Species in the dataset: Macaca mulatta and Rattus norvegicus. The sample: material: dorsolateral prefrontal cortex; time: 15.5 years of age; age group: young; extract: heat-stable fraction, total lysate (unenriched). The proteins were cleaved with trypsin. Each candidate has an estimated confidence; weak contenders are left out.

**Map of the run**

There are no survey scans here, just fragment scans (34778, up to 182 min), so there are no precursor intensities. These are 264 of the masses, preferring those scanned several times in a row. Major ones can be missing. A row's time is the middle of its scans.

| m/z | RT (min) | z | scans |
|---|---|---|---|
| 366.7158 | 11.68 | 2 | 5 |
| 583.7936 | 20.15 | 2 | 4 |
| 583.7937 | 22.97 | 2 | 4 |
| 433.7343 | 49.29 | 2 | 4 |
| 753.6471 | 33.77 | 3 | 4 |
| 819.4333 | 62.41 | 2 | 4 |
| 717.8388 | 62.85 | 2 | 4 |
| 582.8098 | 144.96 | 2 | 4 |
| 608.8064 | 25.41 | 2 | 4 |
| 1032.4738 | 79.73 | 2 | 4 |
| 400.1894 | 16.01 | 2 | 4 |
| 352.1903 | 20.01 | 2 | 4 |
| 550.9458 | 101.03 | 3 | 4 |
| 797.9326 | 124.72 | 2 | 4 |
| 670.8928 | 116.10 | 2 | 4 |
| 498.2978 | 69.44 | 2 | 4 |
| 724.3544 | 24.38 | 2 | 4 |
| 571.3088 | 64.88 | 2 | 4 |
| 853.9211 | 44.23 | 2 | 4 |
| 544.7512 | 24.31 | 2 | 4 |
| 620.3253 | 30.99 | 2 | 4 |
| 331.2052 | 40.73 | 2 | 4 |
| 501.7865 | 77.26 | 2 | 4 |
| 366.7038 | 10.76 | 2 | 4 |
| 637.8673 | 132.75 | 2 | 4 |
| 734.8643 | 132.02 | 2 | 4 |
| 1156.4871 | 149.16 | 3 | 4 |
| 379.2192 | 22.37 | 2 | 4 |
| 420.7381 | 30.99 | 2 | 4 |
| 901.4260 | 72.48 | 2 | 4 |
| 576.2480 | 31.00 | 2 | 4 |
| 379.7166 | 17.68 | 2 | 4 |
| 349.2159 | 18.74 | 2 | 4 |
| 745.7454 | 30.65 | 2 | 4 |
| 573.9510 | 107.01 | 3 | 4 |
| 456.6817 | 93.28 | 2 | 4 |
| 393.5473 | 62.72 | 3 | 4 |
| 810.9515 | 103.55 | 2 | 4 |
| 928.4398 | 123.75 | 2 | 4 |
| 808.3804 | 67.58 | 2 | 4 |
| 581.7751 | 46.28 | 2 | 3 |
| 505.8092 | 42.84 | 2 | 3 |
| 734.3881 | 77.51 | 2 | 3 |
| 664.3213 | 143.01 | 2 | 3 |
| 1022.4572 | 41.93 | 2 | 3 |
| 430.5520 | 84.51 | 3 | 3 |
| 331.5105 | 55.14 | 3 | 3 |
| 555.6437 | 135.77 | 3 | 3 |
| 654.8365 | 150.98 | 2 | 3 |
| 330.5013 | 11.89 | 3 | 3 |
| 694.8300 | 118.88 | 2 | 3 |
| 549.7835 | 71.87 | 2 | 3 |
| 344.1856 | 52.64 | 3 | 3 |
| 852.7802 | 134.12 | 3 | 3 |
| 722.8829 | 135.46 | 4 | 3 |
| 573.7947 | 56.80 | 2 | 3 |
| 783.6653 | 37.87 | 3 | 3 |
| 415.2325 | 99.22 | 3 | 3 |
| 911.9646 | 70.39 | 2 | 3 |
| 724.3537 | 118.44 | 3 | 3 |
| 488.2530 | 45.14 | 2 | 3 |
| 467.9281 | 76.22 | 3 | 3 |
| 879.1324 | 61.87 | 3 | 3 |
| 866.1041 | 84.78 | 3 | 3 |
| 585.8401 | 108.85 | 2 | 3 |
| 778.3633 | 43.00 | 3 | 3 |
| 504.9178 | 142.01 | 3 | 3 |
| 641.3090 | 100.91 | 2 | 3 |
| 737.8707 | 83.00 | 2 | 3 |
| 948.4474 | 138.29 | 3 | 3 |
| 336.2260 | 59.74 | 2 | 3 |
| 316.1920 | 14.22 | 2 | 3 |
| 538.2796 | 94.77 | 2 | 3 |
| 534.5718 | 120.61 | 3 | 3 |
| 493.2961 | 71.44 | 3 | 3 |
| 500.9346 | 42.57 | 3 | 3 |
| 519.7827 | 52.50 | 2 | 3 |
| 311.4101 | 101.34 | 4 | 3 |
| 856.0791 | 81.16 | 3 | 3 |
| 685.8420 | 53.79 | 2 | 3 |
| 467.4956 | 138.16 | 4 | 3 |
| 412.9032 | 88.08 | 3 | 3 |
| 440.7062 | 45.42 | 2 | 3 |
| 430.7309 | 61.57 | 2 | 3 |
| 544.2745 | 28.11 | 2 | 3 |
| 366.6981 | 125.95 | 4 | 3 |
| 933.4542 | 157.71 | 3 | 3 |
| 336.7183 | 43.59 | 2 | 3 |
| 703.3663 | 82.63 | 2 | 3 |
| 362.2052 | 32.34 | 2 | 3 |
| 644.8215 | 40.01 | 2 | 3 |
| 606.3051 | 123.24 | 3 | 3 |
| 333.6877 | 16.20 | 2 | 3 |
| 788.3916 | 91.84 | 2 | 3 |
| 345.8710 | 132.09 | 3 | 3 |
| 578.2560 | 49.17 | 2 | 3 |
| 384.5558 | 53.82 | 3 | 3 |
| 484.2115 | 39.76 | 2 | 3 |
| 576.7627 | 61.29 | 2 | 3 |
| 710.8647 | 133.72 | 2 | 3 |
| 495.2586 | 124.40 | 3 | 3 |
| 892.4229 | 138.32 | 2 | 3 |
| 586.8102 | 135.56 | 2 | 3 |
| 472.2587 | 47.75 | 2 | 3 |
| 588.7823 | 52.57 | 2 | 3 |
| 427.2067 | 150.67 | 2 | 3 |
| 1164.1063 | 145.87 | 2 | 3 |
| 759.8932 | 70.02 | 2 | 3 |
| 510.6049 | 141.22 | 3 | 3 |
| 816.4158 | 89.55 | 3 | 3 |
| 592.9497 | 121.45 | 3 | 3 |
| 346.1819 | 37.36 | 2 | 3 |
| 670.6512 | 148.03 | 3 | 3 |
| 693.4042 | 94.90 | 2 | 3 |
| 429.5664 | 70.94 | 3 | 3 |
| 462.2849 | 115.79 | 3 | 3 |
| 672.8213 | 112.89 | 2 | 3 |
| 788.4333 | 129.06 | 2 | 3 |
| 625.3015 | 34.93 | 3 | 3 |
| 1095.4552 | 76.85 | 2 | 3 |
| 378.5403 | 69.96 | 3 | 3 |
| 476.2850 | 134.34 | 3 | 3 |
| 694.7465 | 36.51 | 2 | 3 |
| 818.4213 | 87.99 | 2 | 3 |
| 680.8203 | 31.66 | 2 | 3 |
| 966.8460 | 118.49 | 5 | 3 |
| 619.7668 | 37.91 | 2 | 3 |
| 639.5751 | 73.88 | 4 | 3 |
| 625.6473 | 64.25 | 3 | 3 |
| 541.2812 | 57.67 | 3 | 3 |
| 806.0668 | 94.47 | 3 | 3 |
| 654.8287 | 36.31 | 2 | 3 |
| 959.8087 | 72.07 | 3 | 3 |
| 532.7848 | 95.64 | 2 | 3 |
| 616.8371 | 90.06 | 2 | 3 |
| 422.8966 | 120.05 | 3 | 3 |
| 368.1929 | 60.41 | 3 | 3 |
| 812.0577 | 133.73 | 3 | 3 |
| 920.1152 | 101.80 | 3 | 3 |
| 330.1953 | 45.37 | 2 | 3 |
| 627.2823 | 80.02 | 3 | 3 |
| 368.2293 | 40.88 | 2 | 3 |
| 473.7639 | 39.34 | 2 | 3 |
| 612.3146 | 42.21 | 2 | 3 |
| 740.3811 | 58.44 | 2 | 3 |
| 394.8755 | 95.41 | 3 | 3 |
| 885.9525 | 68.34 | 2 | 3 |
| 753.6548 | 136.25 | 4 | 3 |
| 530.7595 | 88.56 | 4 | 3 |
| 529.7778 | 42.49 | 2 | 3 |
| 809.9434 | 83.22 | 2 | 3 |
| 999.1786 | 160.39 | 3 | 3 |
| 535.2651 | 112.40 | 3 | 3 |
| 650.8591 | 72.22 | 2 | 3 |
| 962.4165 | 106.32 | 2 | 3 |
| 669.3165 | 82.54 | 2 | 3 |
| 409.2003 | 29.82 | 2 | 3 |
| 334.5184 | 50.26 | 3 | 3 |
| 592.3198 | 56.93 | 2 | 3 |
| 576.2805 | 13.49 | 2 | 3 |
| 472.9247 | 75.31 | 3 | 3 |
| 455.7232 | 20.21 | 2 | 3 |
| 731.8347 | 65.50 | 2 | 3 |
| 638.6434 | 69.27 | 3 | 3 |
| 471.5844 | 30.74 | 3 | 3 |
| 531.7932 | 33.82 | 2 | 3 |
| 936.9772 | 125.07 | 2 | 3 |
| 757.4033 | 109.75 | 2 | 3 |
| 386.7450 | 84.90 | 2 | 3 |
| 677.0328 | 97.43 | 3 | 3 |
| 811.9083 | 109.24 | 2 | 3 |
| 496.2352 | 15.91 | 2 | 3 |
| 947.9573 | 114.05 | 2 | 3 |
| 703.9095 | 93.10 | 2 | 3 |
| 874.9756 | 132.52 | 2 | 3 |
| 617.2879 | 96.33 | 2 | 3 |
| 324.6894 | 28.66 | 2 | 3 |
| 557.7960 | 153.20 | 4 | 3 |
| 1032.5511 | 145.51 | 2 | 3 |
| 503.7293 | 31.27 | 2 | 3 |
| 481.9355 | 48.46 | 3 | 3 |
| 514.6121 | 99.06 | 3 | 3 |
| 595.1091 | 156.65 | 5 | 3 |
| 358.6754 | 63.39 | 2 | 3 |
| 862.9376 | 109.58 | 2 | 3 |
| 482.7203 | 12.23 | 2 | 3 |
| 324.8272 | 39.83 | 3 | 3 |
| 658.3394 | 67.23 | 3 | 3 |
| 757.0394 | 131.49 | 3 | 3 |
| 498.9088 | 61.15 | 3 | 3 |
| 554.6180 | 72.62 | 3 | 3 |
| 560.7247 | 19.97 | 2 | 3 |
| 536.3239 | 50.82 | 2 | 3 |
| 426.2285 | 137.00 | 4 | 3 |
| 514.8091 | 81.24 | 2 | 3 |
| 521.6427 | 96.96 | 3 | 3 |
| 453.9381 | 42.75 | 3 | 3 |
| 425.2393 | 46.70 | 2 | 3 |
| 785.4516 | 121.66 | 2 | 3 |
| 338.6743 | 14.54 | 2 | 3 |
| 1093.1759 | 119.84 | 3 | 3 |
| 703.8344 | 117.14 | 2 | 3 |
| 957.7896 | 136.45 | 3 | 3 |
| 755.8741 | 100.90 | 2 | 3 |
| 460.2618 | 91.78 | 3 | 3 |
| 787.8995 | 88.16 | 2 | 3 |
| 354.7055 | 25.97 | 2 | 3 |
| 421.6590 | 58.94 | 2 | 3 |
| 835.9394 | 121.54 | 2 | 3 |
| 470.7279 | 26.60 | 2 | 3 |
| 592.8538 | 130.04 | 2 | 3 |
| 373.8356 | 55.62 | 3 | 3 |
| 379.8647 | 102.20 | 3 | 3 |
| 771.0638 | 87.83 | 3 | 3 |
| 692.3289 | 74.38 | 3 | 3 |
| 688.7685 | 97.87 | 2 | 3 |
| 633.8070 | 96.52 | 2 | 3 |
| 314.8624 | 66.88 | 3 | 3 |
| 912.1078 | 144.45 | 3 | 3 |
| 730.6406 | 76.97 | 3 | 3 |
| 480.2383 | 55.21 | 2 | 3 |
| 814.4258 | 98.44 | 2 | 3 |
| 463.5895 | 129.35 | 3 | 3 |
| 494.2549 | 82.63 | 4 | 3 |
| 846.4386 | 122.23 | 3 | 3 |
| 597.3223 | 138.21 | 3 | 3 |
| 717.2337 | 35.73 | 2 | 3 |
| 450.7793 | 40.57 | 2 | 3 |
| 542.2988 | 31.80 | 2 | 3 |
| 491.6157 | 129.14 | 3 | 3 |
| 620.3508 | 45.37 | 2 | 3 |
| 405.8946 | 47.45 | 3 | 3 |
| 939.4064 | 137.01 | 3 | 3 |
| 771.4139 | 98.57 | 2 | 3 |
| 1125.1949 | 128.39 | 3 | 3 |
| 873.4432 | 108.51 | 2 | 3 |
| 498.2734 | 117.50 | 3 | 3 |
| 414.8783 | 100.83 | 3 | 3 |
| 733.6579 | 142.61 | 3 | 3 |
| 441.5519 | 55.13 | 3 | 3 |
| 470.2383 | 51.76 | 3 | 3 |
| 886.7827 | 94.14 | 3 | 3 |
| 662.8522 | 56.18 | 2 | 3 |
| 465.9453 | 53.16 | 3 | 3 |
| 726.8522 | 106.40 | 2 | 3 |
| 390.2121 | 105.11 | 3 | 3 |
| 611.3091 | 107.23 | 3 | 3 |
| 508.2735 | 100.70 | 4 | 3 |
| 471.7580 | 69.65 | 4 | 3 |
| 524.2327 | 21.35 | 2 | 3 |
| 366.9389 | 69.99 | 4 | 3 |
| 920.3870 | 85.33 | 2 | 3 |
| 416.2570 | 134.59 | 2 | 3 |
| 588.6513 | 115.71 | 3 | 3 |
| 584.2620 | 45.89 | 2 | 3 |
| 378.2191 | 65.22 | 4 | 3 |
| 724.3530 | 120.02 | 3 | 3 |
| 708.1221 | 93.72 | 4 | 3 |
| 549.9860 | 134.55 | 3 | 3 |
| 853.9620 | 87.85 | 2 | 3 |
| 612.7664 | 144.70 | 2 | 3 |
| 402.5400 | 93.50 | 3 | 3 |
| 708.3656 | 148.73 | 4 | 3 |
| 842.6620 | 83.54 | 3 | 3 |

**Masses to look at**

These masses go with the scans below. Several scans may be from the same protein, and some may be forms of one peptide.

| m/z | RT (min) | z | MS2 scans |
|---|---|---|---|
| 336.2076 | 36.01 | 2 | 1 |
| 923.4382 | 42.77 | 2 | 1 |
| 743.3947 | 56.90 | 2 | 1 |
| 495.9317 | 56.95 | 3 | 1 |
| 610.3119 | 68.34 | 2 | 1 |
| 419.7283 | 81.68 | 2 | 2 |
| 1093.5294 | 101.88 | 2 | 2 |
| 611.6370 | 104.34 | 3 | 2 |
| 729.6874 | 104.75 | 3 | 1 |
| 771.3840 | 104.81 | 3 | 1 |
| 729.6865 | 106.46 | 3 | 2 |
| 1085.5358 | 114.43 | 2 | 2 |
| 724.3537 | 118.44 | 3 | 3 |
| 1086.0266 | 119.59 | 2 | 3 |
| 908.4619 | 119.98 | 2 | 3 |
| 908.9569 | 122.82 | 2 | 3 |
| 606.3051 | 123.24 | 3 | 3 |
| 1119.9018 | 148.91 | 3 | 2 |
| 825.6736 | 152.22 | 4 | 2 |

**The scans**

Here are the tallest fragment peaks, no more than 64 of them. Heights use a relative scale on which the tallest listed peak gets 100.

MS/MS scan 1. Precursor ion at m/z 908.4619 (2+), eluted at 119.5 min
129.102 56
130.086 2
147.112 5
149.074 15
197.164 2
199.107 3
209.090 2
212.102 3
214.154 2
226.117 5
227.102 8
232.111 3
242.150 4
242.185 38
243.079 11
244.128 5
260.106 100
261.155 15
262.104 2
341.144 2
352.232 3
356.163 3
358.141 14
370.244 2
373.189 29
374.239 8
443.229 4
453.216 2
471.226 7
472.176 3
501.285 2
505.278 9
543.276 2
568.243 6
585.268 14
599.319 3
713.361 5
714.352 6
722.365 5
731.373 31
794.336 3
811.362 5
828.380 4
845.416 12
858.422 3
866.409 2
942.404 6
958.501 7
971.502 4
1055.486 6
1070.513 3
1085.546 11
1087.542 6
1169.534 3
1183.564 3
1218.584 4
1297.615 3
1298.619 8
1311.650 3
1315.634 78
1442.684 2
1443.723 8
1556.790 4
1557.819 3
Top candidate: MQLKPMEINPEMLNK
Posterior probability: 99%
Close rivals: none
Protein: Ubiquitin carboxyl-terminal hydrolase (UCHL1, A0A1D5RBB0)
Ion assignments: [(147.112, "y1"), (261.155, "y2"), (374.239, "y3"), (505.278, "y4"), (731.373, "y6"), (845.416, "y7"), (958.501, "y8"), (1087.542, "y9"), (1218.584, "y10"), (1315.634, "y11"), (1443.723, "y12"), (722.365, "y12(2+)"), (260.106, "b2"), (373.189, "b3"), (501.285, "b4"), (858.422, "b7"), (971.502, "b8"), (1085.546, "b9"), (543.276, "b9(2+)"), (1311.650, "b11"), (1442.684, "b12"), (129.102, "y1-18"), (130.086, "y1-17"), (244.128, "y2-17"), (713.361, "y6-18"), (714.352, "y6-17"), (1070.513, "y9-17"), (1297.615, "y11-18"), (1298.619, "y11-17"), (243.079, "b2-17"), (356.163, "b3-17"), (232.111, "a2"), (199.107, "internal-PE-28"), (209.090, "internal-PE-18"), (212.102, "internal-NP"), (214.154, "internal-QL-28"), (227.102, "internal-PE"), (242.150, "internal-QL"), (242.185, "internal-LK"), (341.144, "internal-NPE"), (358.141, "internal-PME"), (370.244, "internal-QLK"), (471.226, "internal-PMEI"), (585.268, "internal-PMEIN")]

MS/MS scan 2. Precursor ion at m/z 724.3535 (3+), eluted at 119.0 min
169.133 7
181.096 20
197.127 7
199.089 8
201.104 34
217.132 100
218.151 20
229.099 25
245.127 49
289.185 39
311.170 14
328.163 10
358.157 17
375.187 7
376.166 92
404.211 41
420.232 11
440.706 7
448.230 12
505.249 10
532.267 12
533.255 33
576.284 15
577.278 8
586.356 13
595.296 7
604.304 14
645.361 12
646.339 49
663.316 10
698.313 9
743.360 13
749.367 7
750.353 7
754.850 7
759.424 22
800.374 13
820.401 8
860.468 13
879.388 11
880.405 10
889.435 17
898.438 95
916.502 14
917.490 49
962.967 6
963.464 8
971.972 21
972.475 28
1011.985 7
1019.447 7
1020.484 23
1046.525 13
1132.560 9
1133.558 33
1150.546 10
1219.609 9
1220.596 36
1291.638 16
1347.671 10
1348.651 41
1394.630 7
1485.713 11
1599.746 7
Top candidate: MPFPVNHGASSEGTLLQ(+0.98)DAAK
Posterior probability: 98%
Close rivals: none
Protein: Ubiquitin carboxyl-terminal hydrolase (UCHL1, A0A1D5RBB0)
Ion assignments: [(218.151, "y2"), (289.185, "y3"), (404.211, "y4"), (533.255, "y5"), (646.339, "y6"), (759.424, "y7"), (860.468, "y8"), (917.490, "y9"), (1046.525, "y10"), (1133.558, "y11"), (1220.596, "y12"), (1291.638, "y13"), (1348.651, "y14"), (1485.713, "y15"), (743.360, "y15(2+)"), (1599.746, "y16"), (800.374, "y16(2+)"), (898.438, "y18(2+)"), (971.972, "y19(2+)"), (229.099, "b2"), (376.166, "b3"), (880.405, "b8"), (440.706, "b8(2+)"), (889.435, "y18-18(2+)"), (962.967, "y19-18(2+)"), (963.464, "y19-17(2+)"), (1011.985, "y20-17(2+)"), (358.157, "b3-18"), (1020.484, "b10-18"), (1394.630, "b14-18"), (754.850, "b15-17(2+)"), (201.104, "a2"), (169.133, "internal-PV-28"), (197.127, "internal-PV"), (217.132, "internal-PF-28"), (245.127, "internal-PF"), (311.170, "internal-PVN"), (448.230, "internal-PVNH"), (505.249, "internal-PVNHG"), (576.284, "internal-PVNHGA"), (972.475, "y19(2+) isotope")]

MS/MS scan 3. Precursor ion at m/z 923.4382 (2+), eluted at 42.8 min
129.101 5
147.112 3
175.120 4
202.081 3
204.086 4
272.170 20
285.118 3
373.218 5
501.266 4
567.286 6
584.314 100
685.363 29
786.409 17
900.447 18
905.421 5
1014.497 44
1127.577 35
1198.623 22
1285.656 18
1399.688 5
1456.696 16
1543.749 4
Top candidate: TSNSGNSALNNTTPNTPR
Posterior probability: 99%
Close rivals: none
Protein: Myocardin related transcription factor B (MRTFB, F7H4J7)
Ion assignments: [(175.120, "y1"), (272.170, "y2"), (373.218, "y3"), (584.314, "y5"), (685.363, "y6"), (786.409, "y7"), (900.447, "y8"), (1014.497, "y9"), (1127.577, "y10"), (1198.623, "y11"), (1285.656, "y12"), (1399.688, "y13"), (1456.696, "y14"), (1543.749, "y15"), (567.286, "y5-17"), (285.118, "b3-18"), (202.081, "internal-SN")]

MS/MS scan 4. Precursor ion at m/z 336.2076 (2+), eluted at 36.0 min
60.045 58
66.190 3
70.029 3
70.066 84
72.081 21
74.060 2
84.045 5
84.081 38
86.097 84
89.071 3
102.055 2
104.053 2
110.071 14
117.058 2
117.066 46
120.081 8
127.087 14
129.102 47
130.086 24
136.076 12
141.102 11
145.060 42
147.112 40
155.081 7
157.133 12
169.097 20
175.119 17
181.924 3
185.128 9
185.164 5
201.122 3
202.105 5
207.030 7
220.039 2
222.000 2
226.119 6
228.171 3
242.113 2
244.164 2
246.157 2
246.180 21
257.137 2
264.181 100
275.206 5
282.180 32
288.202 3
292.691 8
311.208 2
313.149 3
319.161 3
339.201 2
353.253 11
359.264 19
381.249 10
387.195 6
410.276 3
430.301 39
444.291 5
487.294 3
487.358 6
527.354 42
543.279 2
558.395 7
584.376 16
Top candidate: SGPALVK
Posterior probability: 99%
Close rivals: none
Protein: Myocardin related transcription factor B (MRTFB, F7H4J7)
Ion assignments: [(147.112, "y1"), (246.180, "y2"), (359.264, "y3"), (430.301, "y4"), (527.354, "y5"), (264.181, "y5(2+)"), (584.376, "y6"), (292.691, "y6(2+)"), (145.060, "b2"), (242.113, "b3"), (313.149, "b4"), (129.102, "y1-18"), (130.086, "y1-17"), (228.171, "y2-18"), (60.045, "a1"), (117.066, "a2"), (127.087, "internal-GP-28"), (141.102, "internal-PA-28"), (155.081, "internal-GP"), (157.133, "internal-AL-28"), (169.097, "internal-PA"), (185.128, "internal-AL"), (226.119, "internal-GPA"), (282.180, "internal-PAL"), (339.201, "internal-GPAL"), (381.249, "internal-PALV"), (70.066, "imm P"), (72.081, "imm V"), (84.081, "imm K-17"), (86.097, "imm L/I")]

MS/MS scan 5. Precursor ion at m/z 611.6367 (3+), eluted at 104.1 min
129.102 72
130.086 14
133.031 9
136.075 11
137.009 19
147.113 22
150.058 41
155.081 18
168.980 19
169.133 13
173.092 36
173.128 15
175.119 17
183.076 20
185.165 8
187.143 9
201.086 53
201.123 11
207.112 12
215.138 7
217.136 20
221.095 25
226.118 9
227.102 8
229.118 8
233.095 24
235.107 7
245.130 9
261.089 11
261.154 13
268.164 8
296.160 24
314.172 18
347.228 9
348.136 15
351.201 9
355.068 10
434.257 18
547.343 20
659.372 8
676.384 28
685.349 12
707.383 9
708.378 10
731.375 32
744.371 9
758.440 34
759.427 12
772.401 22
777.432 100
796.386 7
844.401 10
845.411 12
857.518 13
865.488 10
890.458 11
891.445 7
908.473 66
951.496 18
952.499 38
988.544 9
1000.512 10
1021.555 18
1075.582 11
Relative to scan 1, the neutral mass is about 16.98 Da heavier. The peaks in common include scan 1's y1, y2, y6 and y7.
Top candidate: MQ(+0.98)LKPM(+15.99)EINPEMLNK
Posterior probability: 65%
Close rivals: MQ(+0.98)LKP(+15.99)MEINPEMLNK 10%; something unlisted 25%
Protein: Ubiquitin carboxyl-terminal hydrolase (UCHL1, A0A1D5RBB0), if the peptide is right
Ion assignments (top candidate): [(147.113, "y1"), (261.154, "y2"), (731.375, "y6"), (845.411, "y7"), (261.089, "b2"), (129.102, "y1-18"), (130.086, "y1-17"), (233.095, "a2")]

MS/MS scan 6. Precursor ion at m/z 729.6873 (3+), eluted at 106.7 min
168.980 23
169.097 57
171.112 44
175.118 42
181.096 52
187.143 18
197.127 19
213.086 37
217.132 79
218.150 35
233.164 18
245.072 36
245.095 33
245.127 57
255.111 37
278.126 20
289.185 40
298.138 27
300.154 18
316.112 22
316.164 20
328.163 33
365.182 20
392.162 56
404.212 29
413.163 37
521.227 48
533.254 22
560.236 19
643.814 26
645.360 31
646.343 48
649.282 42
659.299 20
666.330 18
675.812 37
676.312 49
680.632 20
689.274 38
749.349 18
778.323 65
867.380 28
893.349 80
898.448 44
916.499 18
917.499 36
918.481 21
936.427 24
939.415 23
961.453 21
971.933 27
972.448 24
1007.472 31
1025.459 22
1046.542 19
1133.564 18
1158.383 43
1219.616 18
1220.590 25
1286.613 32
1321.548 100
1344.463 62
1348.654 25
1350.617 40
Compared with scan 2, the neutral mass is about 16.00 Da heavier. Recurring here: that scan's y5, y6, y9, y10, y11, y12, y14 and y18(2+). Shifted by that mass: that scan's b2 to 245.095, b3 to 392.162.
Top candidate: M(+15.99)PFPVNHGASSEGTLLQ(+0.98)DAAK
Posterior probability: 85%
Close rivals: MP(+15.99)FPVNHGASSEGTLLQ(+0.98)DAAK 15%
Protein: Ubiquitin carboxyl-terminal hydrolase (UCHL1, A0A1D5RBB0)
Ion assignments (top candidate): [(218.150, "y2"), (289.185, "y3"), (404.212, "y4"), (533.254, "y5"), (646.343, "y6"), (917.499, "y9"), (1046.542, "y10"), (1133.564, "y11"), (1220.590, "y12"), (1348.654, "y14"), (898.448, "y18(2+)"), (245.095, "b2"), (392.162, "b3"), (181.096, "b2-64"), (328.163, "b3-64"), (316.112, "internal-Q(+0.98)DA")]

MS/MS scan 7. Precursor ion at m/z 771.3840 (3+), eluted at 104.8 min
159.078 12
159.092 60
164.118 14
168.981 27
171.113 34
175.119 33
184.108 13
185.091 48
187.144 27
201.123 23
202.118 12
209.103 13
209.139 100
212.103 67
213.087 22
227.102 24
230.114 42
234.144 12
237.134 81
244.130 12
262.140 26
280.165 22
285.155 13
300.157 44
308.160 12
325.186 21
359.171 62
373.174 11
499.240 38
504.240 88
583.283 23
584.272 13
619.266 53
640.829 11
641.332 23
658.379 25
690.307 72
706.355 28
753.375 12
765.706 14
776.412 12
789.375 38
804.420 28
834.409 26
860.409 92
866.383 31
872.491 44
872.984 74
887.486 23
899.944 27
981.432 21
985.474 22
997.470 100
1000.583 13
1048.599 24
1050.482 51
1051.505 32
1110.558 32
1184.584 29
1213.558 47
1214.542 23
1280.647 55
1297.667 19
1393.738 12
Top candidate: QTIGNSC(+57.02)GTIGLIHAVAN(+0.98)NQDK
Posterior probability: 95%
Close rivals: none
Protein: Ubiquitin carboxyl-terminal hydrolase (UCHL1, A0A1D5RBB0)
Ion assignments: [(262.140, "y2"), (504.240, "y4"), (619.266, "y5"), (690.307, "y6"), (789.375, "y7"), (860.409, "y8"), (997.470, "y9"), (499.240, "y9(2+)"), (1110.558, "y10"), (1280.647, "y12"), (640.829, "y12(2+)"), (1393.738, "y13"), (776.412, "y15(2+)"), (899.944, "y17(2+)"), (985.474, "y19(2+)"), (230.114, "b2"), (244.130, "y2-18"), (373.174, "y3-17"), (212.103, "b2-18"), (213.087, "b2-17"), (325.186, "b3-18"), (583.283, "b6-18"), (584.272, "b6-17"), (1184.584, "b12-18"), (1297.667, "b13-18"), (753.375, "b15-18(2+)"), (202.118, "a2"), (765.706, "precursor-17(3+)"), (159.078, "internal-GT"), (171.113, "internal-IG"), (209.103, "internal-HA"), (285.155, "internal-IGN")]

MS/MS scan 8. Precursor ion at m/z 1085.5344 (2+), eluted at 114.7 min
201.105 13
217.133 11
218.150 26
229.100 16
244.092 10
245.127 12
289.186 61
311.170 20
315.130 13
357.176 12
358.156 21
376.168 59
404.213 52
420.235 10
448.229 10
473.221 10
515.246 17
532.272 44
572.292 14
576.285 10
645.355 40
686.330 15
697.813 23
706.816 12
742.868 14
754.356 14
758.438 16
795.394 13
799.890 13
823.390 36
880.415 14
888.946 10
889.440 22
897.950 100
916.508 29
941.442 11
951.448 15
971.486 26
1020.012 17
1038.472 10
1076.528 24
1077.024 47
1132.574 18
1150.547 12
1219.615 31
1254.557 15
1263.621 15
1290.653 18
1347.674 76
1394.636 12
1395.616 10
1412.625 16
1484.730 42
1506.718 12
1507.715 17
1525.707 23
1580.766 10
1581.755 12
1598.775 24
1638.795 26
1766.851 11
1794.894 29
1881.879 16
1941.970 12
Relative to scan 2, the neutral mass is about 0.98 Da lighter. The peaks in common include that scan's b2, b3, b8, y2, y3 and y4. Moved by the same mass: scan 2's y5 to 532.272, y6 to 645.355, y7 to 758.438, y9 to 916.508, y11 to 1132.574.
Top candidate: MPFPVNHGASSEGTLLQDAAK
Posterior probability: 99%
Close rivals: none
Protein: Ubiquitin carboxyl-terminal hydrolase (UCHL1, A0A1D5RBB0)
Ion assignments: [(218.150, "y2"), (289.186, "y3"), (404.213, "y4"), (532.272, "y5"), (645.355, "y6"), (758.438, "y7"), (916.508, "y9"), (1132.574, "y11"), (1219.615, "y12"), (1290.653, "y13"), (1347.674, "y14"), (1484.730, "y15"), (742.868, "y15(2+)"), (1598.775, "y16"), (799.890, "y16(2+)"), (1794.894, "y18"), (897.950, "y18(2+)"), (1941.970, "y19"), (971.486, "y19(2+)"), (1020.012, "y20(2+)"), (229.100, "b2"), (376.168, "b3"), (473.221, "b4"), (572.292, "b5"), (686.330, "b6"), (823.390, "b7"), (880.415, "b8"), (951.448, "b9"), (1038.472, "b10"), (1254.557, "b12"), (1412.625, "b14"), (706.816, "b14(2+)"), (1525.707, "b15"), (1638.795, "b16"), (1766.851, "b17"), (1881.879, "b18"), (941.442, "b18(2+)"), (515.246, "y5-17"), (1580.766, "y16-18"), (1581.755, "y16-17"), (888.946, "y18-18(2+)"), (889.440, "y18-17(2+)"), (358.156, "b3-18"), (697.813, "b14-18(2+)"), (754.356, "b15-18(2+)"), (201.105, "a2"), (795.394, "a7"), (1076.528, "precursor-18(2+)"), (1077.024, "precursor-17(2+)"), (217.133, "internal-PF-28"), (244.092, "internal-QD"), (245.127, "internal-PF"), (311.170, "internal-PVN"), (315.130, "internal-QDA"), (357.176, "internal-LQD"), (448.229, "internal-PVNH"), (576.285, "internal-PVNHGA")]

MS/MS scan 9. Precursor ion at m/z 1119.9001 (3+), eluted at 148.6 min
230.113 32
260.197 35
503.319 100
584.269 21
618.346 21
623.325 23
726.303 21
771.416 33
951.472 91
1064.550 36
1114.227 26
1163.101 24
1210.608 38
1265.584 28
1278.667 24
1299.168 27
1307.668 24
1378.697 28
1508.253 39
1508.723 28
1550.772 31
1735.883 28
Top candidate: QTIGNSC(+57.02)GTIGLIHAVANNQDKLGFEDGSVLK selected as M+1
Posterior probability: 35%
Close rivals: QTIGN(+0.98)SC(+57.02)GTIGLIHAVANNQDKLGFEDGSVLK 15%; QTIGNSC(+57.02)GTIGLIHAVANNQ(+0.98)DKLGFEDGSVLK 15%; QTIGNSC(+57.02)GTIGLIHAVANN(+0.98)QDKLGFEDGSVLK 10%; something unlisted 25%
Protein: Ubiquitin carboxyl-terminal hydrolase (UCHL1, A0A1D5RBB0), if the peptide is right
Ion assignments (top candidate): [(260.197, "y2"), (503.319, "y5"), (618.346, "y6"), (951.472, "y9"), (1064.550, "y10"), (1307.668, "y12"), (1163.101, "y22(2+)"), (1378.697, "y26(2+)"), (230.113, "b2"), (584.269, "b6-17")]

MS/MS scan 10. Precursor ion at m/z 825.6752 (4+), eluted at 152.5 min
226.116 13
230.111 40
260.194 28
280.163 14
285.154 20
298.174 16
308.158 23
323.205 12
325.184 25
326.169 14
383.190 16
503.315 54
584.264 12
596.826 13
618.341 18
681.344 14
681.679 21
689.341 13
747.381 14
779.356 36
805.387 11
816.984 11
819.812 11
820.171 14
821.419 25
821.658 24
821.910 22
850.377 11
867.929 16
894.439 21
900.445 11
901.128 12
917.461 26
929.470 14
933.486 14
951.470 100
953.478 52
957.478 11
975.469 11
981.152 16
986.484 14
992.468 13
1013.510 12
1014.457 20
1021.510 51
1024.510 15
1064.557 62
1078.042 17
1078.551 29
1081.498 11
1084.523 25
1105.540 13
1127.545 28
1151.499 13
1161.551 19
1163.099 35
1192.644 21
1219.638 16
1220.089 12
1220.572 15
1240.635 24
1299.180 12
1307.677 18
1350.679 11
Top candidate: QTIGNSCGTIGLIHAVANNQDKLGFEDGSVLK
Posterior probability: 99%
Close rivals: none
Protein: Ubiquitin carboxyl-terminal hydrolase (UCHL1, A0A1D5RBB0)
Ion assignments: [(260.194, "y2"), (503.315, "y5"), (618.341, "y6"), (747.381, "y7"), (894.439, "y8"), (951.470, "y9"), (1064.557, "y10"), (1192.644, "y11"), (596.826, "y11(2+)"), (1307.677, "y12"), (867.929, "y16(2+)"), (917.461, "y17(2+)"), (1021.510, "y19(2+)"), (681.344, "y19(3+)"), (1078.042, "y20(2+)"), (1163.099, "y22(2+)"), (1219.638, "y23(2+)"), (900.445, "y26(3+)"), (929.470, "y27(3+)"), (986.484, "y29(3+)"), (230.111, "b2"), (325.184, "b3-18"), (326.169, "b3-17"), (383.190, "b4-17"), (584.264, "b6-17"), (1014.457, "b11-18"), (1127.545, "b12-18"), (1240.635, "b13-18"), (689.341, "b14-18(2+)"), (821.419, "precursor-17(4+)"), (285.154, "internal-IGN"), (681.679, "y19(3+) isotope"), (1078.551, "y20(2+) isotope")]

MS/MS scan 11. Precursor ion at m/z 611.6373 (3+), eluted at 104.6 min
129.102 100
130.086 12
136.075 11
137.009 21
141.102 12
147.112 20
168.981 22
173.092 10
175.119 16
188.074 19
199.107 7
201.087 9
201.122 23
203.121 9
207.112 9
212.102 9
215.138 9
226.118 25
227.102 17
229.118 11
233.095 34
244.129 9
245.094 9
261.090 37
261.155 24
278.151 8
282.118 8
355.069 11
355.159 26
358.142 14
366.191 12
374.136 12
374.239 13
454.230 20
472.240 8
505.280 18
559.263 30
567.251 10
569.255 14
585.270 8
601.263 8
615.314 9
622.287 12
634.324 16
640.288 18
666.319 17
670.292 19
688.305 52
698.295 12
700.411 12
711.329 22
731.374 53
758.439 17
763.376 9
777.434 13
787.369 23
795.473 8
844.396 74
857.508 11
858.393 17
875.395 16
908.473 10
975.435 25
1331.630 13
Relative to scan 1, the neutral mass is about 16.98 Da heavier. Shared peaks include scan 1's y1, y2, y3, y4 and y6. Moved by the same mass: that scan's b7 to 875.395.
Top candidate: MQ(+0.98)LKP(+15.99)MEINPEMLNK
Posterior probability: 55%
Close rivals: MQ(+0.98)LKPM(+15.99)EINPEMLNK 40%
Protein: Ubiquitin carboxyl-terminal hydrolase (UCHL1, A0A1D5RBB0)
Ion assignments (top candidate): [(147.112, "y1"), (261.155, "y2"), (374.239, "y3"), (505.280, "y4"), (634.324, "y5"), (731.374, "y6"), (366.191, "y6(2+)"), (1331.630, "y11"), (666.319, "y11(2+)"), (261.090, "b2"), (615.314, "b5"), (875.395, "b7"), (129.102, "y1-18"), (130.086, "y1-17"), (244.129, "y2-17"), (233.095, "a2"), (358.142, "internal-PEM"), (374.136, "internal-P(+15.99)ME"), (454.230, "internal-EINP"), (585.270, "internal-PEMLN"), (601.263, "internal-P(+15.99)MEIN")]

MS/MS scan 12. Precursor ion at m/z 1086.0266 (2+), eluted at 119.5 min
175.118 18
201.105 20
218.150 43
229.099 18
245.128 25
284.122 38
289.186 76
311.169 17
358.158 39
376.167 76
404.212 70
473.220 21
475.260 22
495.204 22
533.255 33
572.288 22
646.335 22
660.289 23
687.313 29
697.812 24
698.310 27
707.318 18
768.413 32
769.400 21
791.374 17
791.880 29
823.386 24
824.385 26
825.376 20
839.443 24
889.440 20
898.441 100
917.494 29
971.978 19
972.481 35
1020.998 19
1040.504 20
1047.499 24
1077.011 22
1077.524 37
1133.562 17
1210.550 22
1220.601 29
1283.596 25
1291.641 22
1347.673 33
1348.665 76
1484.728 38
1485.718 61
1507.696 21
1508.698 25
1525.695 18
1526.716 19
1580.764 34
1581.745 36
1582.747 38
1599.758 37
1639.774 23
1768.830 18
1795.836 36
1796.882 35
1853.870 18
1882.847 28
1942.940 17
The same neutral mass as scan 2, at another charge. Recurring here: scan 2's y11, y12, y13, y14, y15, y16, y18(2+) and y19(2+).
Top candidate: MPFPVNHGASSEGTLLQ(+0.98)DAAK
Posterior probability: 98%
Close rivals: none
Protein: Ubiquitin carboxyl-terminal hydrolase (UCHL1, A0A1D5RBB0)
Ion assignments: [(218.150, "y2"), (289.186, "y3"), (404.212, "y4"), (533.255, "y5"), (646.335, "y6"), (917.494, "y9"), (1133.562, "y11"), (1220.601, "y12"), (1291.641, "y13"), (1348.665, "y14"), (1485.718, "y15"), (1599.758, "y16"), (898.441, "y18(2+)"), (1942.940, "y19"), (971.978, "y19(2+)"), (229.099, "b2"), (376.167, "b3"), (473.220, "b4"), (572.288, "b5"), (823.386, "b7"), (1525.695, "b15"), (1882.847, "b18"), (1581.745, "y16-18"), (1582.747, "y16-17"), (791.374, "y16-18(2+)"), (791.880, "y16-17(2+)"), (889.440, "y18-18(2+)"), (358.158, "b3-18"), (697.812, "b14-18(2+)"), (698.310, "b14-17(2+)"), (1507.696, "b15-18"), (1508.698, "b15-17"), (201.105, "a2"), (1077.011, "precursor-18(2+)"), (1077.524, "precursor-17(2+)"), (245.128, "internal-PF"), (311.169, "internal-PVN"), (972.481, "y19(2+) isotope")]

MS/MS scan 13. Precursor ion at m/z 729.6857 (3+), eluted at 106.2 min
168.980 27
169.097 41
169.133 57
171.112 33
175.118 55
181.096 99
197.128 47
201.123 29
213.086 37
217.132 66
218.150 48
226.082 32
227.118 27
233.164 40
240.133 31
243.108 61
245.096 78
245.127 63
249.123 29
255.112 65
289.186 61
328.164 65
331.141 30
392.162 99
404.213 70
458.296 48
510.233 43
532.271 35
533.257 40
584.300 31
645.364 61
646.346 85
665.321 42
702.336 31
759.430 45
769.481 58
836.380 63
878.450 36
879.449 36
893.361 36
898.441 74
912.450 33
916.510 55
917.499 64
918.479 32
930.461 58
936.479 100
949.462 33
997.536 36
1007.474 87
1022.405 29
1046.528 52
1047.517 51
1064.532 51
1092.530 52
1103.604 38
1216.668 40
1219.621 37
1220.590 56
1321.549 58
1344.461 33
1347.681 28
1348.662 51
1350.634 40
The same precursor as scan 6. Shared peaks include scan 6's y4, y5, y6, y9, y10, y12, y14 and y18(2+).
Top candidate: M(+15.99)PFPVNHGASSEGTLLQ(+0.98)DAAK
Posterior probability: 85%
Close rivals: MP(+15.99)FPVNHGASSEGTLLQ(+0.98)DAAK 10%
Protein: Ubiquitin carboxyl-terminal hydrolase (UCHL1, A0A1D5RBB0)
Ion assignments (top candidate): [(218.150, "y2"), (289.186, "y3"), (404.213, "y4"), (533.257, "y5"), (646.346, "y6"), (759.430, "y7"), (917.499, "y9"), (1046.528, "y10"), (1220.590, "y12"), (1348.662, "y14"), (898.441, "y18(2+)"), (245.096, "b2"), (392.162, "b3"), (702.336, "b6"), (201.123, "y2-17"), (181.096, "b2-64"), (328.164, "b3-64")]

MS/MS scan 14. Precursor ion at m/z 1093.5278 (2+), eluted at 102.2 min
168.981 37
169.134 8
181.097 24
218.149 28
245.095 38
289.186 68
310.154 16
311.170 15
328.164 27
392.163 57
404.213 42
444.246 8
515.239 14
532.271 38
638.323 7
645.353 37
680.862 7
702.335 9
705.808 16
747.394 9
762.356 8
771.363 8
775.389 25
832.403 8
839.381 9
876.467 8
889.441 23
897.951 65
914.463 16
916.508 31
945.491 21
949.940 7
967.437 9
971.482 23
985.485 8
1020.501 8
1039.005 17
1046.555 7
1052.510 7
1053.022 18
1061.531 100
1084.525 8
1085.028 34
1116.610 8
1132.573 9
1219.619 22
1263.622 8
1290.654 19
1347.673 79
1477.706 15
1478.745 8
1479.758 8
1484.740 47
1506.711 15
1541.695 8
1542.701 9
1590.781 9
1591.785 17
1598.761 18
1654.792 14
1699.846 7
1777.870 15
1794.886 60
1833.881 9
Relative to scan 13, the neutral mass is about 0.99 Da lighter. The peaks in common include that scan's b2, b3, b6, y2, y3 and y4. Moved by the same mass: that scan's y5 to 532.271, y6 to 645.353, y9 to 916.508, y12 to 1219.619, y14 to 1347.673.
Top candidate: M(+15.99)PFPVNHGASSEGTLLQDAAK
Posterior probability: 99%
Close rivals: none
Protein: Ubiquitin carboxyl-terminal hydrolase (UCHL1, A0A1D5RBB0)
Ion assignments: [(218.149, "y2"), (289.186, "y3"), (404.213, "y4"), (532.271, "y5"), (645.353, "y6"), (916.508, "y9"), (1132.573, "y11"), (1219.619, "y12"), (1290.654, "y13"), (1347.673, "y14"), (1484.740, "y15"), (1598.761, "y16"), (1794.886, "y18"), (897.951, "y18(2+)"), (971.482, "y19(2+)"), (245.095, "b2"), (392.163, "b3"), (702.335, "b6"), (839.381, "b7"), (967.437, "b9"), (1541.695, "b15"), (771.363, "b15(2+)"), (1654.792, "b16"), (515.239, "y5-17"), (1777.870, "y18-17"), (889.441, "y18-17(2+)"), (181.097, "b2-64"), (328.164, "b3-64"), (638.323, "b6-64"), (775.389, "b7-64"), (832.403, "b8-64"), (705.808, "b14-18(2+)"), (1477.706, "b15-64"), (762.356, "b15-18(2+)"), (1590.781, "b16-64"), (1833.881, "b18-64"), (1061.531, "precursor-64(2+)"), (1084.525, "precursor-18(2+)"), (1085.028, "precursor-17(2+)"), (311.170, "internal-PVN"), (1542.701, "b15 isotope")]

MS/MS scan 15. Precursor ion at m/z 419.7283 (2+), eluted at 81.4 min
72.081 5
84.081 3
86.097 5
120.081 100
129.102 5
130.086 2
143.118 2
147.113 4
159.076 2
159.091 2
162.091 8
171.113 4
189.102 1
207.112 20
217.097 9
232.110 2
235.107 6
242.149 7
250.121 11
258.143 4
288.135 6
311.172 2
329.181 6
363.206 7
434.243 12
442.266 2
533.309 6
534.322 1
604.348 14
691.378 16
Top candidate: FSAVALCK
Posterior probability: 99%
Close rivals: none
Protein: Ubiquitin carboxyl-terminal hydrolase (UCHL1, A0A1D5RBB0)
Ion assignments: [(147.113, "y1"), (250.121, "y2"), (363.206, "y3"), (434.243, "y4"), (533.309, "y5"), (604.348, "y6"), (691.378, "y7"), (235.107, "b2"), (129.102, "y1-18"), (130.086, "y1-17"), (232.110, "y2-18"), (217.097, "b2-18"), (288.135, "b3-18"), (207.112, "a2"), (143.118, "internal-AV-28"), (159.076, "internal-SA"), (171.113, "internal-AV"), (242.149, "internal-AVA"), (258.143, "internal-SAV"), (329.181, "internal-SAVA"), (72.081, "imm V"), (84.081, "imm K-17"), (86.097, "imm L/I"), (120.081, "imm F")]

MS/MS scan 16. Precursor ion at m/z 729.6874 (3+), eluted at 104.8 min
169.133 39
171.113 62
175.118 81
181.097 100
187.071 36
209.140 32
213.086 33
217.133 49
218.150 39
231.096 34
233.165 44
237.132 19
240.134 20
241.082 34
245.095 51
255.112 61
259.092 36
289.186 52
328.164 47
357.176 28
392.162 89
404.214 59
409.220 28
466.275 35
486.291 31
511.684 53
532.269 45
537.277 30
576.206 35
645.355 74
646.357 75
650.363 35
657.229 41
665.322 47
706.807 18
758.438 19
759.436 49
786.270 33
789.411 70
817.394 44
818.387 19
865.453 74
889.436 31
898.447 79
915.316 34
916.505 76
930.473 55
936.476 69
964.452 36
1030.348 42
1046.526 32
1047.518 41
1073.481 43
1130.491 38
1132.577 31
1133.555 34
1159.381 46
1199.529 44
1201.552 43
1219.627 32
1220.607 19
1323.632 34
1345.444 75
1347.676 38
Same precursor as scan 6, but 2 min earlier. A modification may sit on another residue here, which would move the fragments between the two sites. Recurring here: that scan's b2, b3, y2, y3, y4 and y18(2+).
Top candidate: M(+15.99)PFPVN(+0.98)HGASSEGTLLQDAAK
Posterior probability: 65%
Close rivals: M(+15.99)PFPVNHGASSEGTLLQDAAK selected as M+1 15%; MP(+15.99)FPVN(+0.98)HGASSEGTLLQDAAK 10%
Protein: Ubiquitin carboxyl-terminal hydrolase (UCHL1, A0A1D5RBB0)
Ion assignments (top candidate): [(218.150, "y2"), (289.186, "y3"), (404.214, "y4"), (532.269, "y5"), (645.355, "y6"), (758.438, "y7"), (916.505, "y9"), (1132.577, "y11"), (1219.627, "y12"), (1347.676, "y14"), (898.447, "y18(2+)"), (245.095, "b2"), (392.162, "b3"), (889.436, "y18-18(2+)"), (181.097, "b2-64"), (328.164, "b3-64"), (357.176, "internal-LQD")]

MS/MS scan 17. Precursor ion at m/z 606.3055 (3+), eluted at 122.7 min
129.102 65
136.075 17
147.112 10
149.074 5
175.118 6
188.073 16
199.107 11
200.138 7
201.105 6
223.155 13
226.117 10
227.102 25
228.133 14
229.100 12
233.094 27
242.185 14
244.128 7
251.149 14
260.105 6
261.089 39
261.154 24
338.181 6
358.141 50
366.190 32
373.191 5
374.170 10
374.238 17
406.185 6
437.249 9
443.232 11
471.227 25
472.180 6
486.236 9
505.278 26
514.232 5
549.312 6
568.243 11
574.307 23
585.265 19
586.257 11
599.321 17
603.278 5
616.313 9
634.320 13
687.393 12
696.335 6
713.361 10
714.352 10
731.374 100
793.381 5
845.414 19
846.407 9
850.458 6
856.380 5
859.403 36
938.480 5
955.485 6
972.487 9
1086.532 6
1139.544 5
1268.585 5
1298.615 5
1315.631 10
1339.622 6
Relative to scan 1, this peptide measures about 0.99 Da heavier. Shared peaks include that scan's y1, y2, y3, y4, y6, y7 and y11. Shifted by that mass: scan 1's b2 to 261.089, b3 to 374.170, b7 to 859.403, b8 to 972.487, b9 to 1086.532.
Top candidate: MQ(+0.98)LKPMEINPEMLNK
Posterior probability: 95%
Close rivals: none
Protein: Ubiquitin carboxyl-terminal hydrolase (UCHL1, A0A1D5RBB0)
Ion assignments: [(147.112, "y1"), (261.154, "y2"), (374.238, "y3"), (505.278, "y4"), (634.320, "y5"), (731.374, "y6"), (366.190, "y6(2+)"), (845.414, "y7"), (1315.631, "y11"), (261.089, "b2"), (374.170, "b3"), (599.321, "b5"), (859.403, "b7"), (972.487, "b8"), (1086.532, "b9"), (129.102, "y1-18"), (244.128, "y2-17"), (616.313, "y5-18"), (713.361, "y6-18"), (714.352, "y6-17"), (1298.615, "y11-17"), (233.094, "a2"), (199.107, "internal-PE-28"), (200.138, "internal-IN-28"), (201.105, "internal-PM-28"), (227.102, "internal-PE"), (228.133, "internal-IN"), (229.100, "internal-PM"), (242.185, "internal-LK"), (358.141, "internal-PME"), (471.227, "internal-PMEI"), (486.236, "internal-KPME"), (585.265, "internal-PMEIN")]

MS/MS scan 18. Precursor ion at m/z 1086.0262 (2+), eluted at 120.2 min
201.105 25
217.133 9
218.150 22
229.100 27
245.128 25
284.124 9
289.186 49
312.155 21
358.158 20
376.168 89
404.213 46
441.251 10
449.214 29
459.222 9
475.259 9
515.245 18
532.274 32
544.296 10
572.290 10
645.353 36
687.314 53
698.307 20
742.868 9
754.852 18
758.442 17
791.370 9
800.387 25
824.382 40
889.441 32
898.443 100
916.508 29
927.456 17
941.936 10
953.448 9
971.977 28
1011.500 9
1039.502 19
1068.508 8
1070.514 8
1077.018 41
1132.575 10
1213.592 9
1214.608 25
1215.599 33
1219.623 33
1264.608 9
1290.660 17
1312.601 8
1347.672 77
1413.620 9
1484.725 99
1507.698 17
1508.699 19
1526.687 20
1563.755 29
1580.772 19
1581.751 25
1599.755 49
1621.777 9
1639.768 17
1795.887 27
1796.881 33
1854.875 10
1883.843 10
Same precursor as scan 12. A modification may sit on another residue here, which would move the fragments between the two sites. Shared peaks include scan 12's b3, b5, y2, y3, y4, y16, y18(2+) and y19(2+).
Top candidate: MPFPVN(+0.98)HGASSEGTLLQDAAK
Posterior probability: 99%
Close rivals: none
Protein: Ubiquitin carboxyl-terminal hydrolase (UCHL1, A0A1D5RBB0)
Ion assignments: [(218.150, "y2"), (289.186, "y3"), (404.213, "y4"), (532.274, "y5"), (645.353, "y6"), (758.442, "y7"), (916.508, "y9"), (1132.575, "y11"), (1219.623, "y12"), (1290.660, "y13"), (1347.672, "y14"), (1484.725, "y15"), (742.868, "y15(2+)"), (1599.755, "y16"), (800.387, "y16(2+)"), (1795.887, "y18"), (898.443, "y18(2+)"), (971.977, "y19(2+)"), (229.100, "b2"), (376.168, "b3"), (572.290, "b5"), (687.314, "b6"), (824.382, "b7"), (1413.620, "b14"), (1526.687, "b15"), (1639.768, "b16"), (941.936, "b18(2+)"), (515.245, "y5-17"), (1581.751, "y16-18"), (791.370, "y16-18(2+)"), (889.441, "y18-18(2+)"), (1011.500, "y20-18(2+)"), (358.158, "b3-18"), (698.307, "b14-18(2+)"), (1508.699, "b15-18"), (754.852, "b15-18(2+)"), (1621.777, "b16-18"), (201.105, "a2"), (544.296, "a5"), (1077.018, "precursor-18(2+)"), (217.133, "internal-PF-28"), (245.128, "internal-PF"), (312.155, "internal-PVN(+0.98)"), (441.251, "internal-PFPV"), (449.214, "internal-PVN(+0.98)H"), (459.222, "internal-FPVN(+0.98)"), (1796.881, "y18 isotope")]

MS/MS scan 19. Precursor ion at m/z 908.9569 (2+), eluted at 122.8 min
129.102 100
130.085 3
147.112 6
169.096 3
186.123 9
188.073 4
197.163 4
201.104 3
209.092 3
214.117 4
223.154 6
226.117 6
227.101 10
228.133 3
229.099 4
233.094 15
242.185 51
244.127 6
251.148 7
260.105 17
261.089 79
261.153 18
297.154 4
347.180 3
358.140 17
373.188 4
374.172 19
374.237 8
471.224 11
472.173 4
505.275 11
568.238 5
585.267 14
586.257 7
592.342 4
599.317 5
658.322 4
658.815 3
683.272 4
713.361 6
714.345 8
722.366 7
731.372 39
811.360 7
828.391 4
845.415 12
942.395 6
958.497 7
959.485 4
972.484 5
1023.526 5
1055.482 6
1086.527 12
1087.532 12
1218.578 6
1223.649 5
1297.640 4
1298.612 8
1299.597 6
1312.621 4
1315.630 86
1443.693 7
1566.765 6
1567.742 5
The same neutral mass as scan 17, at another charge and at about the same time. Shared peaks include scan 17's b9, y1, y2, y3, y4, y6, y7 and y11.
Top candidate: MQ(+0.98)LKPMEINPEMLNK
Posterior probability: 98%
Close rivals: none
Protein: Ubiquitin carboxyl-terminal hydrolase (UCHL1, A0A1D5RBB0)
Ion assignments: [(147.112, "y1"), (261.153, "y2"), (374.237, "y3"), (505.275, "y4"), (731.372, "y6"), (845.415, "y7"), (958.497, "y8"), (1087.532, "y9"), (1218.578, "y10"), (1315.630, "y11"), (658.322, "y11(2+)"), (722.366, "y12(2+)"), (261.089, "b2"), (374.172, "b3"), (599.317, "b5"), (972.484, "b8"), (1086.527, "b9"), (1312.621, "b11"), (129.102, "y1-18"), (130.085, "y1-17"), (244.127, "y2-17"), (713.361, "y6-18"), (714.345, "y6-17"), (828.391, "y7-17"), (1298.612, "y11-17"), (233.094, "a2"), (201.104, "internal-PM-28"), (209.092, "internal-PE-18"), (227.101, "internal-PE"), (228.133, "internal-IN"), (229.099, "internal-PM"), (242.185, "internal-LK"), (358.140, "internal-PME"), (471.224, "internal-PMEI"), (585.267, "internal-PMEIN")]

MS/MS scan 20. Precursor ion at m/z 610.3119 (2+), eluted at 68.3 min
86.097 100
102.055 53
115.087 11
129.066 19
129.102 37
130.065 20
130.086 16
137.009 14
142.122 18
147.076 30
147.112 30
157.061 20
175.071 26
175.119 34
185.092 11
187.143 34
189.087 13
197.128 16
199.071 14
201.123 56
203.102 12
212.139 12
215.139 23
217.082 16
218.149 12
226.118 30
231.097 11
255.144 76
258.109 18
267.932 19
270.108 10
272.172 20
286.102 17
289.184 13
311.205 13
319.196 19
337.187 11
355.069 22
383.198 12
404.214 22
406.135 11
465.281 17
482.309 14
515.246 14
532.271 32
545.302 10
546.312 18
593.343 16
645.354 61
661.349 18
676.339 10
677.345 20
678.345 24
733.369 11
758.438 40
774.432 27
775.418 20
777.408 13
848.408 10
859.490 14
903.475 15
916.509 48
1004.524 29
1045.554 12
Compared with scan 8, the neutral mass is about 950.44 Da lighter. The peaks in common include that scan's y2, y3, y4, y5, y6, y7 and y9.
Top candidate: SSEGTLLQDAAK
Posterior probability: 99%
Close rivals: none
Protein: Ubiquitin carboxyl-terminal hydrolase (UCHL1, A0A1D5RBB0)
Ion assignments: [(147.112, "y1"), (218.149, "y2"), (289.184, "y3"), (404.214, "y4"), (532.271, "y5"), (645.354, "y6"), (758.438, "y7"), (859.490, "y8"), (916.509, "y9"), (1045.554, "y10"), (175.071, "b2"), (129.102, "y1-18"), (130.086, "y1-17"), (201.123, "y2-17"), (515.246, "y5-17"), (157.061, "b2-18"), (286.102, "b3-18"), (147.076, "a2"), (258.109, "internal-DAA"), (86.097, "imm L/I"), (102.055, "imm E")]

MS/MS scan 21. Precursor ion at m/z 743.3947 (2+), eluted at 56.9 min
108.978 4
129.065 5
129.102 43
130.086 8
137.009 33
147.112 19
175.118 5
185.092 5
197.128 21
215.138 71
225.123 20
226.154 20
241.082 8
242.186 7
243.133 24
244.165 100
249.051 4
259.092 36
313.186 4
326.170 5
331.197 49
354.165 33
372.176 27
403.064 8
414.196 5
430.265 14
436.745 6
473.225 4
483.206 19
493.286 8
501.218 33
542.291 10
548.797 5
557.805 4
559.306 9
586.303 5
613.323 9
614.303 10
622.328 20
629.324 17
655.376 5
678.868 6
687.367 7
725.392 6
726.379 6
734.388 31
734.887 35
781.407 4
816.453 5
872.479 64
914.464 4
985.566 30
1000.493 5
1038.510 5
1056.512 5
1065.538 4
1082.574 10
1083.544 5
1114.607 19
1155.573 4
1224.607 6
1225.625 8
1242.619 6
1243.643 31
Top candidate: Q(+0.98)IEELKGQEVSPK
Posterior probability: 99%
Close rivals: none
Protein: Ubiquitin carboxyl-terminal hydrolase (UCHL1, A0A1D5RBB0)
Ion assignments: [(147.112, "y1"), (244.165, "y2"), (331.197, "y3"), (430.265, "y4"), (559.306, "y5"), (687.367, "y6"), (872.479, "y8"), (436.745, "y8(2+)"), (985.566, "y9"), (493.286, "y9(2+)"), (1114.607, "y10"), (557.805, "y10(2+)"), (1243.643, "y11"), (622.328, "y11(2+)"), (678.868, "y12(2+)"), (243.133, "b2"), (372.176, "b3"), (501.218, "b4"), (614.303, "b5"), (1056.512, "b9"), (1242.619, "b11"), (129.102, "y1-18"), (130.086, "y1-17"), (226.154, "y2-18"), (313.186, "y3-18"), (726.379, "y7-18"), (548.797, "y10-18(2+)"), (613.323, "y11-18(2+)"), (225.123, "b2-18"), (354.165, "b3-18"), (483.206, "b4-18"), (781.407, "b7-18"), (1038.510, "b9-18"), (1224.607, "b11-18"), (215.138, "a2"), (473.225, "a4"), (586.303, "a5"), (734.388, "precursor-18(2+)"), (185.092, "internal-SP"), (241.082, "internal-EE-18"), (242.186, "internal-LK"), (259.092, "internal-EE"), (414.196, "internal-GQEV"), (734.887, "precursor-18(2+) isotope")]

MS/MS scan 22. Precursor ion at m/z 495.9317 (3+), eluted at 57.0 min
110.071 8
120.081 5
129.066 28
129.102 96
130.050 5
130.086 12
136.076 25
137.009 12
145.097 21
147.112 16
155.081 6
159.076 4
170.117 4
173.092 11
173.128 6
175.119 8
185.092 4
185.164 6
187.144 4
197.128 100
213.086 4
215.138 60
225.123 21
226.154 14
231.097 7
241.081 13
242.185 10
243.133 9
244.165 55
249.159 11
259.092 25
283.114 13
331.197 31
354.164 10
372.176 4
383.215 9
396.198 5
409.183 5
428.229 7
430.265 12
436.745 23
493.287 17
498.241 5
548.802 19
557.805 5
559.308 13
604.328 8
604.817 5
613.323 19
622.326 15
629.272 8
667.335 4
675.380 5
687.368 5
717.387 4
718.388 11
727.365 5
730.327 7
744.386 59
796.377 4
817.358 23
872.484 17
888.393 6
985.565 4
The same neutral mass as scan 21, in a different charge state and at about the same time. Shared peaks include scan 21's y5, y6, y8, y8(2+), y9, y9(2+), y10(2+) and y11(2+).
Top candidate: Q(+0.98)IEELKGQEVSPK
Posterior probability: 98%
Close rivals: none
Protein: Ubiquitin carboxyl-terminal hydrolase (UCHL1, A0A1D5RBB0)
Ion assignments: [(147.112, "y1"), (244.165, "y2"), (331.197, "y3"), (430.265, "y4"), (559.308, "y5"), (687.368, "y6"), (744.386, "y7"), (872.484, "y8"), (436.745, "y8(2+)"), (985.565, "y9"), (493.287, "y9(2+)"), (557.805, "y10(2+)"), (622.326, "y11(2+)"), (243.133, "b2"), (372.176, "b3"), (129.102, "y1-18"), (130.086, "y1-17"), (226.154, "y2-18"), (727.365, "y7-17"), (428.229, "y8-17(2+)"), (548.802, "y10-18(2+)"), (613.323, "y11-18(2+)"), (225.123, "b2-18"), (354.164, "b3-18"), (215.138, "a2"), (185.092, "internal-SP"), (231.097, "internal-EE-28"), (241.081, "internal-EE-18"), (242.185, "internal-LK"), (259.092, "internal-EE")]

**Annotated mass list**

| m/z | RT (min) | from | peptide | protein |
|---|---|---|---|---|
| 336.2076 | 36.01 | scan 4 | SGPALVK | MRTFB |
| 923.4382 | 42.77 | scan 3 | TSNSGNSALNNTTPNTPR | MRTFB |
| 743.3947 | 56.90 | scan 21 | Q(+0.98)IEELKGQEVSPK | UCHL1 |
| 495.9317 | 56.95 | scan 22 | Q(+0.98)IEELKGQEVSPK | UCHL1 |
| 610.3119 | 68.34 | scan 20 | SSEGTLLQDAAK | UCHL1 |
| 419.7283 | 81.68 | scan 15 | FSAVALCK | UCHL1 |
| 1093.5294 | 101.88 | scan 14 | M(+15.99)PFPVNHGASSEGTLLQDAAK | UCHL1 |
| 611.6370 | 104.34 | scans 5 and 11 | MQ(+0.98)LKPM(+15.99)EINPEMLNK (uncertain) | UCHL1, if the peptide is right |
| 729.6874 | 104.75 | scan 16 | M(+15.99)PFPVN(+0.98)HGASSEGTLLQDAAK (modification uncertain) | UCHL1 |
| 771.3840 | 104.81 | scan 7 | QTIGNSC(+57.02)GTIGLIHAVAN(+0.98)NQDK | UCHL1 |
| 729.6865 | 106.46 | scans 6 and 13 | M(+15.99)PFPVNHGASSEGTLLQ(+0.98)DAAK (site uncertain) | UCHL1 |
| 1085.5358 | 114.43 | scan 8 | MPFPVNHGASSEGTLLQDAAK | UCHL1 |
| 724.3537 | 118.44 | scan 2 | MPFPVNHGASSEGTLLQ(+0.98)DAAK | UCHL1 |
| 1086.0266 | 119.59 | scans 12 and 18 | MPFPVN(+0.98)HGASSEGTLLQDAAK | UCHL1 |
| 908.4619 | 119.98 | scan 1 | MQLKPMEINPEMLNK | UCHL1 |
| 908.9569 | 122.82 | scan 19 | MQ(+0.98)LKPMEINPEMLNK | UCHL1 |
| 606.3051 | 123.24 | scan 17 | MQ(+0.98)LKPMEINPEMLNK | UCHL1 |
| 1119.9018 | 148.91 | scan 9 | QTIGNSC(+57.02)GTIGLIHAVANNQDKLGFEDGSVLK selected as M+1 (only a guess) | UCHL1, if the peptide is right |
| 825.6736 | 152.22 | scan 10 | QTIGNSCGTIGLIHAVANNQDKLGFEDGSVLK | UCHL1 |

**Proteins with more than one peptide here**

- Scans 1, 2, 6, 7, 8, 10, 11, 12, 13, 14, 15, 16, 17, 18, 19, 20, 21 and 22: 7 peptides of Ubiquitin carboxyl-terminal hydrolase (UCHL1, A0A1D5RBB0). These scans cover residues 121-135, 186-198, 204-235, 299-319 and 334-341 of its 343 residues. Scans 5 and 9 may belong here too.
- Scans 3 and 4: 2 peptides of Myocardin related transcription factor B (MRTFB, F7H4J7). These scans cover residues 307-313 and 402-419 of its 1135 residues.